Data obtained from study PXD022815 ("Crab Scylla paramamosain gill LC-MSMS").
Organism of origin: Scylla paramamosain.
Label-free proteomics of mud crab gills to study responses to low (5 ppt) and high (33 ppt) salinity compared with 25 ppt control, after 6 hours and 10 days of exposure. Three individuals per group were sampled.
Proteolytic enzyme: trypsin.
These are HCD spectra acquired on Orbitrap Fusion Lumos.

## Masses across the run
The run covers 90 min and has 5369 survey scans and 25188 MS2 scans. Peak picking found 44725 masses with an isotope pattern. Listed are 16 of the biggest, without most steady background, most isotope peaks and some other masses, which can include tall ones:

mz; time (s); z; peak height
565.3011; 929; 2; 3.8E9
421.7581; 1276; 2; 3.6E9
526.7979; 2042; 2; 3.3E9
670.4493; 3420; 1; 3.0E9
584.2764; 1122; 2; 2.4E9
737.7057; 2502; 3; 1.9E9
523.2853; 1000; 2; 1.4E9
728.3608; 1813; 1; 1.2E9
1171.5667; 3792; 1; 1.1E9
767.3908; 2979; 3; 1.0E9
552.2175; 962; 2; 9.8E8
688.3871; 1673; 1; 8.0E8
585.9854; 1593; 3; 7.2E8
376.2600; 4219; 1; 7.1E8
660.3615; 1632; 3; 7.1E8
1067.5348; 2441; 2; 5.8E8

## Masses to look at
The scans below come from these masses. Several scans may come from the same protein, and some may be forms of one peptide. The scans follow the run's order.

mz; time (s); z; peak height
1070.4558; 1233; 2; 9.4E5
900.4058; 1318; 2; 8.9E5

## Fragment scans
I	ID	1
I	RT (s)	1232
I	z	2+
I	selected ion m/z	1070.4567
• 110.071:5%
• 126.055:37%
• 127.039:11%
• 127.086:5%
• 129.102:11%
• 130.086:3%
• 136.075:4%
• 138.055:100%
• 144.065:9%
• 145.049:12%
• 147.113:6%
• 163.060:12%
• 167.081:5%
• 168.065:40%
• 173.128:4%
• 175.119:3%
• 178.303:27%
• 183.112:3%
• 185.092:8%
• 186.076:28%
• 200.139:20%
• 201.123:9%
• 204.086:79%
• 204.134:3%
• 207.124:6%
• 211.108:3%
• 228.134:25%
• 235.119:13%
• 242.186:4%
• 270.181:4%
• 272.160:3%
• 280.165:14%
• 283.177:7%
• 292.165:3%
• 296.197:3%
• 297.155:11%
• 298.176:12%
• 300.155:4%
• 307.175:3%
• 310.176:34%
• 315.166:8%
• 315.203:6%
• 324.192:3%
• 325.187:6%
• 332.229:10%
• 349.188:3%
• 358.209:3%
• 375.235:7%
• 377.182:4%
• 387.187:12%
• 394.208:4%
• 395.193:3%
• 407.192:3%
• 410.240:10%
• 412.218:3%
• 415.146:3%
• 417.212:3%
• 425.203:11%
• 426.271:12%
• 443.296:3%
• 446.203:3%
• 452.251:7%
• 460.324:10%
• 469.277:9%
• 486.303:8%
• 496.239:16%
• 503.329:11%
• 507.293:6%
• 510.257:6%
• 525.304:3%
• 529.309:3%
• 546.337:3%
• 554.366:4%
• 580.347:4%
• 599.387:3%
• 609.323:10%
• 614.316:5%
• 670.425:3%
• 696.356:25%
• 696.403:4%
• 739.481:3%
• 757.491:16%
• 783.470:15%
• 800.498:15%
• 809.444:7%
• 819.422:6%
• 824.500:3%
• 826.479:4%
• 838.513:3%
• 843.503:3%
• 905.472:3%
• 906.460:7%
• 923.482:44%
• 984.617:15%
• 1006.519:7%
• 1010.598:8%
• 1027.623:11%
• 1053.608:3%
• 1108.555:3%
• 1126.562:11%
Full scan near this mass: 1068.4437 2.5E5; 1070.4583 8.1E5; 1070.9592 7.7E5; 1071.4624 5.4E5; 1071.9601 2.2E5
Top candidate: N(HexNAc2Hex5)ISLADYK (probable)
Protein: Glutathione peroxidase (O3P69_016310, A0AAW0TFT8)
Peak identities: {"y1-H2O": 129.102, "y1-NH3": 130.086, "immonium Y": 136.075, "oxonium HexNAc fragment": 138.055, "oxonium HexNAc fragment": 144.065, "y1": 147.113, "oxonium HexNAc-2H2O": 168.065, "int(IS-CO)": 173.128, "int(IS-H2O)": 183.112, "oxonium HexNAc-H2O": 186.076, "a2": 200.139, "int(IS)": 201.123, "oxonium HexNAc": 204.086, "b2-NH3": 211.108, "b2": 228.134, "int(SLA)": 272.160, "y2-H2O": 292.165, "b3-H2O": 297.155, "int(LAD)": 300.155, "y2": 310.176, "b3": 315.166, "int(SLAD)": 387.187, "y3-H2O": 407.192, "b4-H2O": 410.240, "y3": 425.203, "y4": 496.239, "y5": 609.323, "b6": 614.316, "y6": 696.356, "y7": 809.444, "Y0": 923.482, "Y1": 1126.562}

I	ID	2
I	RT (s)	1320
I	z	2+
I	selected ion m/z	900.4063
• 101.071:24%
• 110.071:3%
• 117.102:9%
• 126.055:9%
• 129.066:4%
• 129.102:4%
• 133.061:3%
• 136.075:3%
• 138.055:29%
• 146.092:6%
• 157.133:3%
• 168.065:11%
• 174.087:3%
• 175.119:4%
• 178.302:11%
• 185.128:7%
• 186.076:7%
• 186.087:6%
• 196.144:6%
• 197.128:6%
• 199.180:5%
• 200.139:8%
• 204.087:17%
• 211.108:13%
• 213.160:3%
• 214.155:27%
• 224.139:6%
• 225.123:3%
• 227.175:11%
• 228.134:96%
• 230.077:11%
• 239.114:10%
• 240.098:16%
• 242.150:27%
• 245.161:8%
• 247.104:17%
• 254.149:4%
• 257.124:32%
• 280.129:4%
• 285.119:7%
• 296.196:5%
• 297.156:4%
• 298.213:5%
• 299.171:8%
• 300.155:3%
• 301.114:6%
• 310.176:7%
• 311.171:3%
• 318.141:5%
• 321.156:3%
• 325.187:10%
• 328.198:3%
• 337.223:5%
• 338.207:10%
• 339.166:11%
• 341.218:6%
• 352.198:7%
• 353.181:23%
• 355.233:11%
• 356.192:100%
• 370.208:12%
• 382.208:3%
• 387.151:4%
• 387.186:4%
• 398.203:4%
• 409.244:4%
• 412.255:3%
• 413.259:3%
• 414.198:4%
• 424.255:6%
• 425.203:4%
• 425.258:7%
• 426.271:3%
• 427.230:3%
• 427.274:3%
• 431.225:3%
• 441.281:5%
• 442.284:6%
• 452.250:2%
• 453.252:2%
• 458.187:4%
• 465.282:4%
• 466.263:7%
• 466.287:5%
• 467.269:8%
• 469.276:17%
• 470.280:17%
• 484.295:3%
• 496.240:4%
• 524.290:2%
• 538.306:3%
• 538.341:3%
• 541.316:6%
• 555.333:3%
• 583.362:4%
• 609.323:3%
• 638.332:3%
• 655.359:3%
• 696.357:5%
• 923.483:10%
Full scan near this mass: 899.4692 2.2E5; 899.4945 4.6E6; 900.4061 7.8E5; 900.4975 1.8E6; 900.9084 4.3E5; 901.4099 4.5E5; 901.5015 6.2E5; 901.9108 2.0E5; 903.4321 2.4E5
Top candidate: unknown

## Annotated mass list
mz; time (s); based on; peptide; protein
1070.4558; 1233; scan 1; N(HexNAc2Hex5)ISLADYK; Glutathione peroxidase (A0AAW0TFT8)
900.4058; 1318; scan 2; unknown; -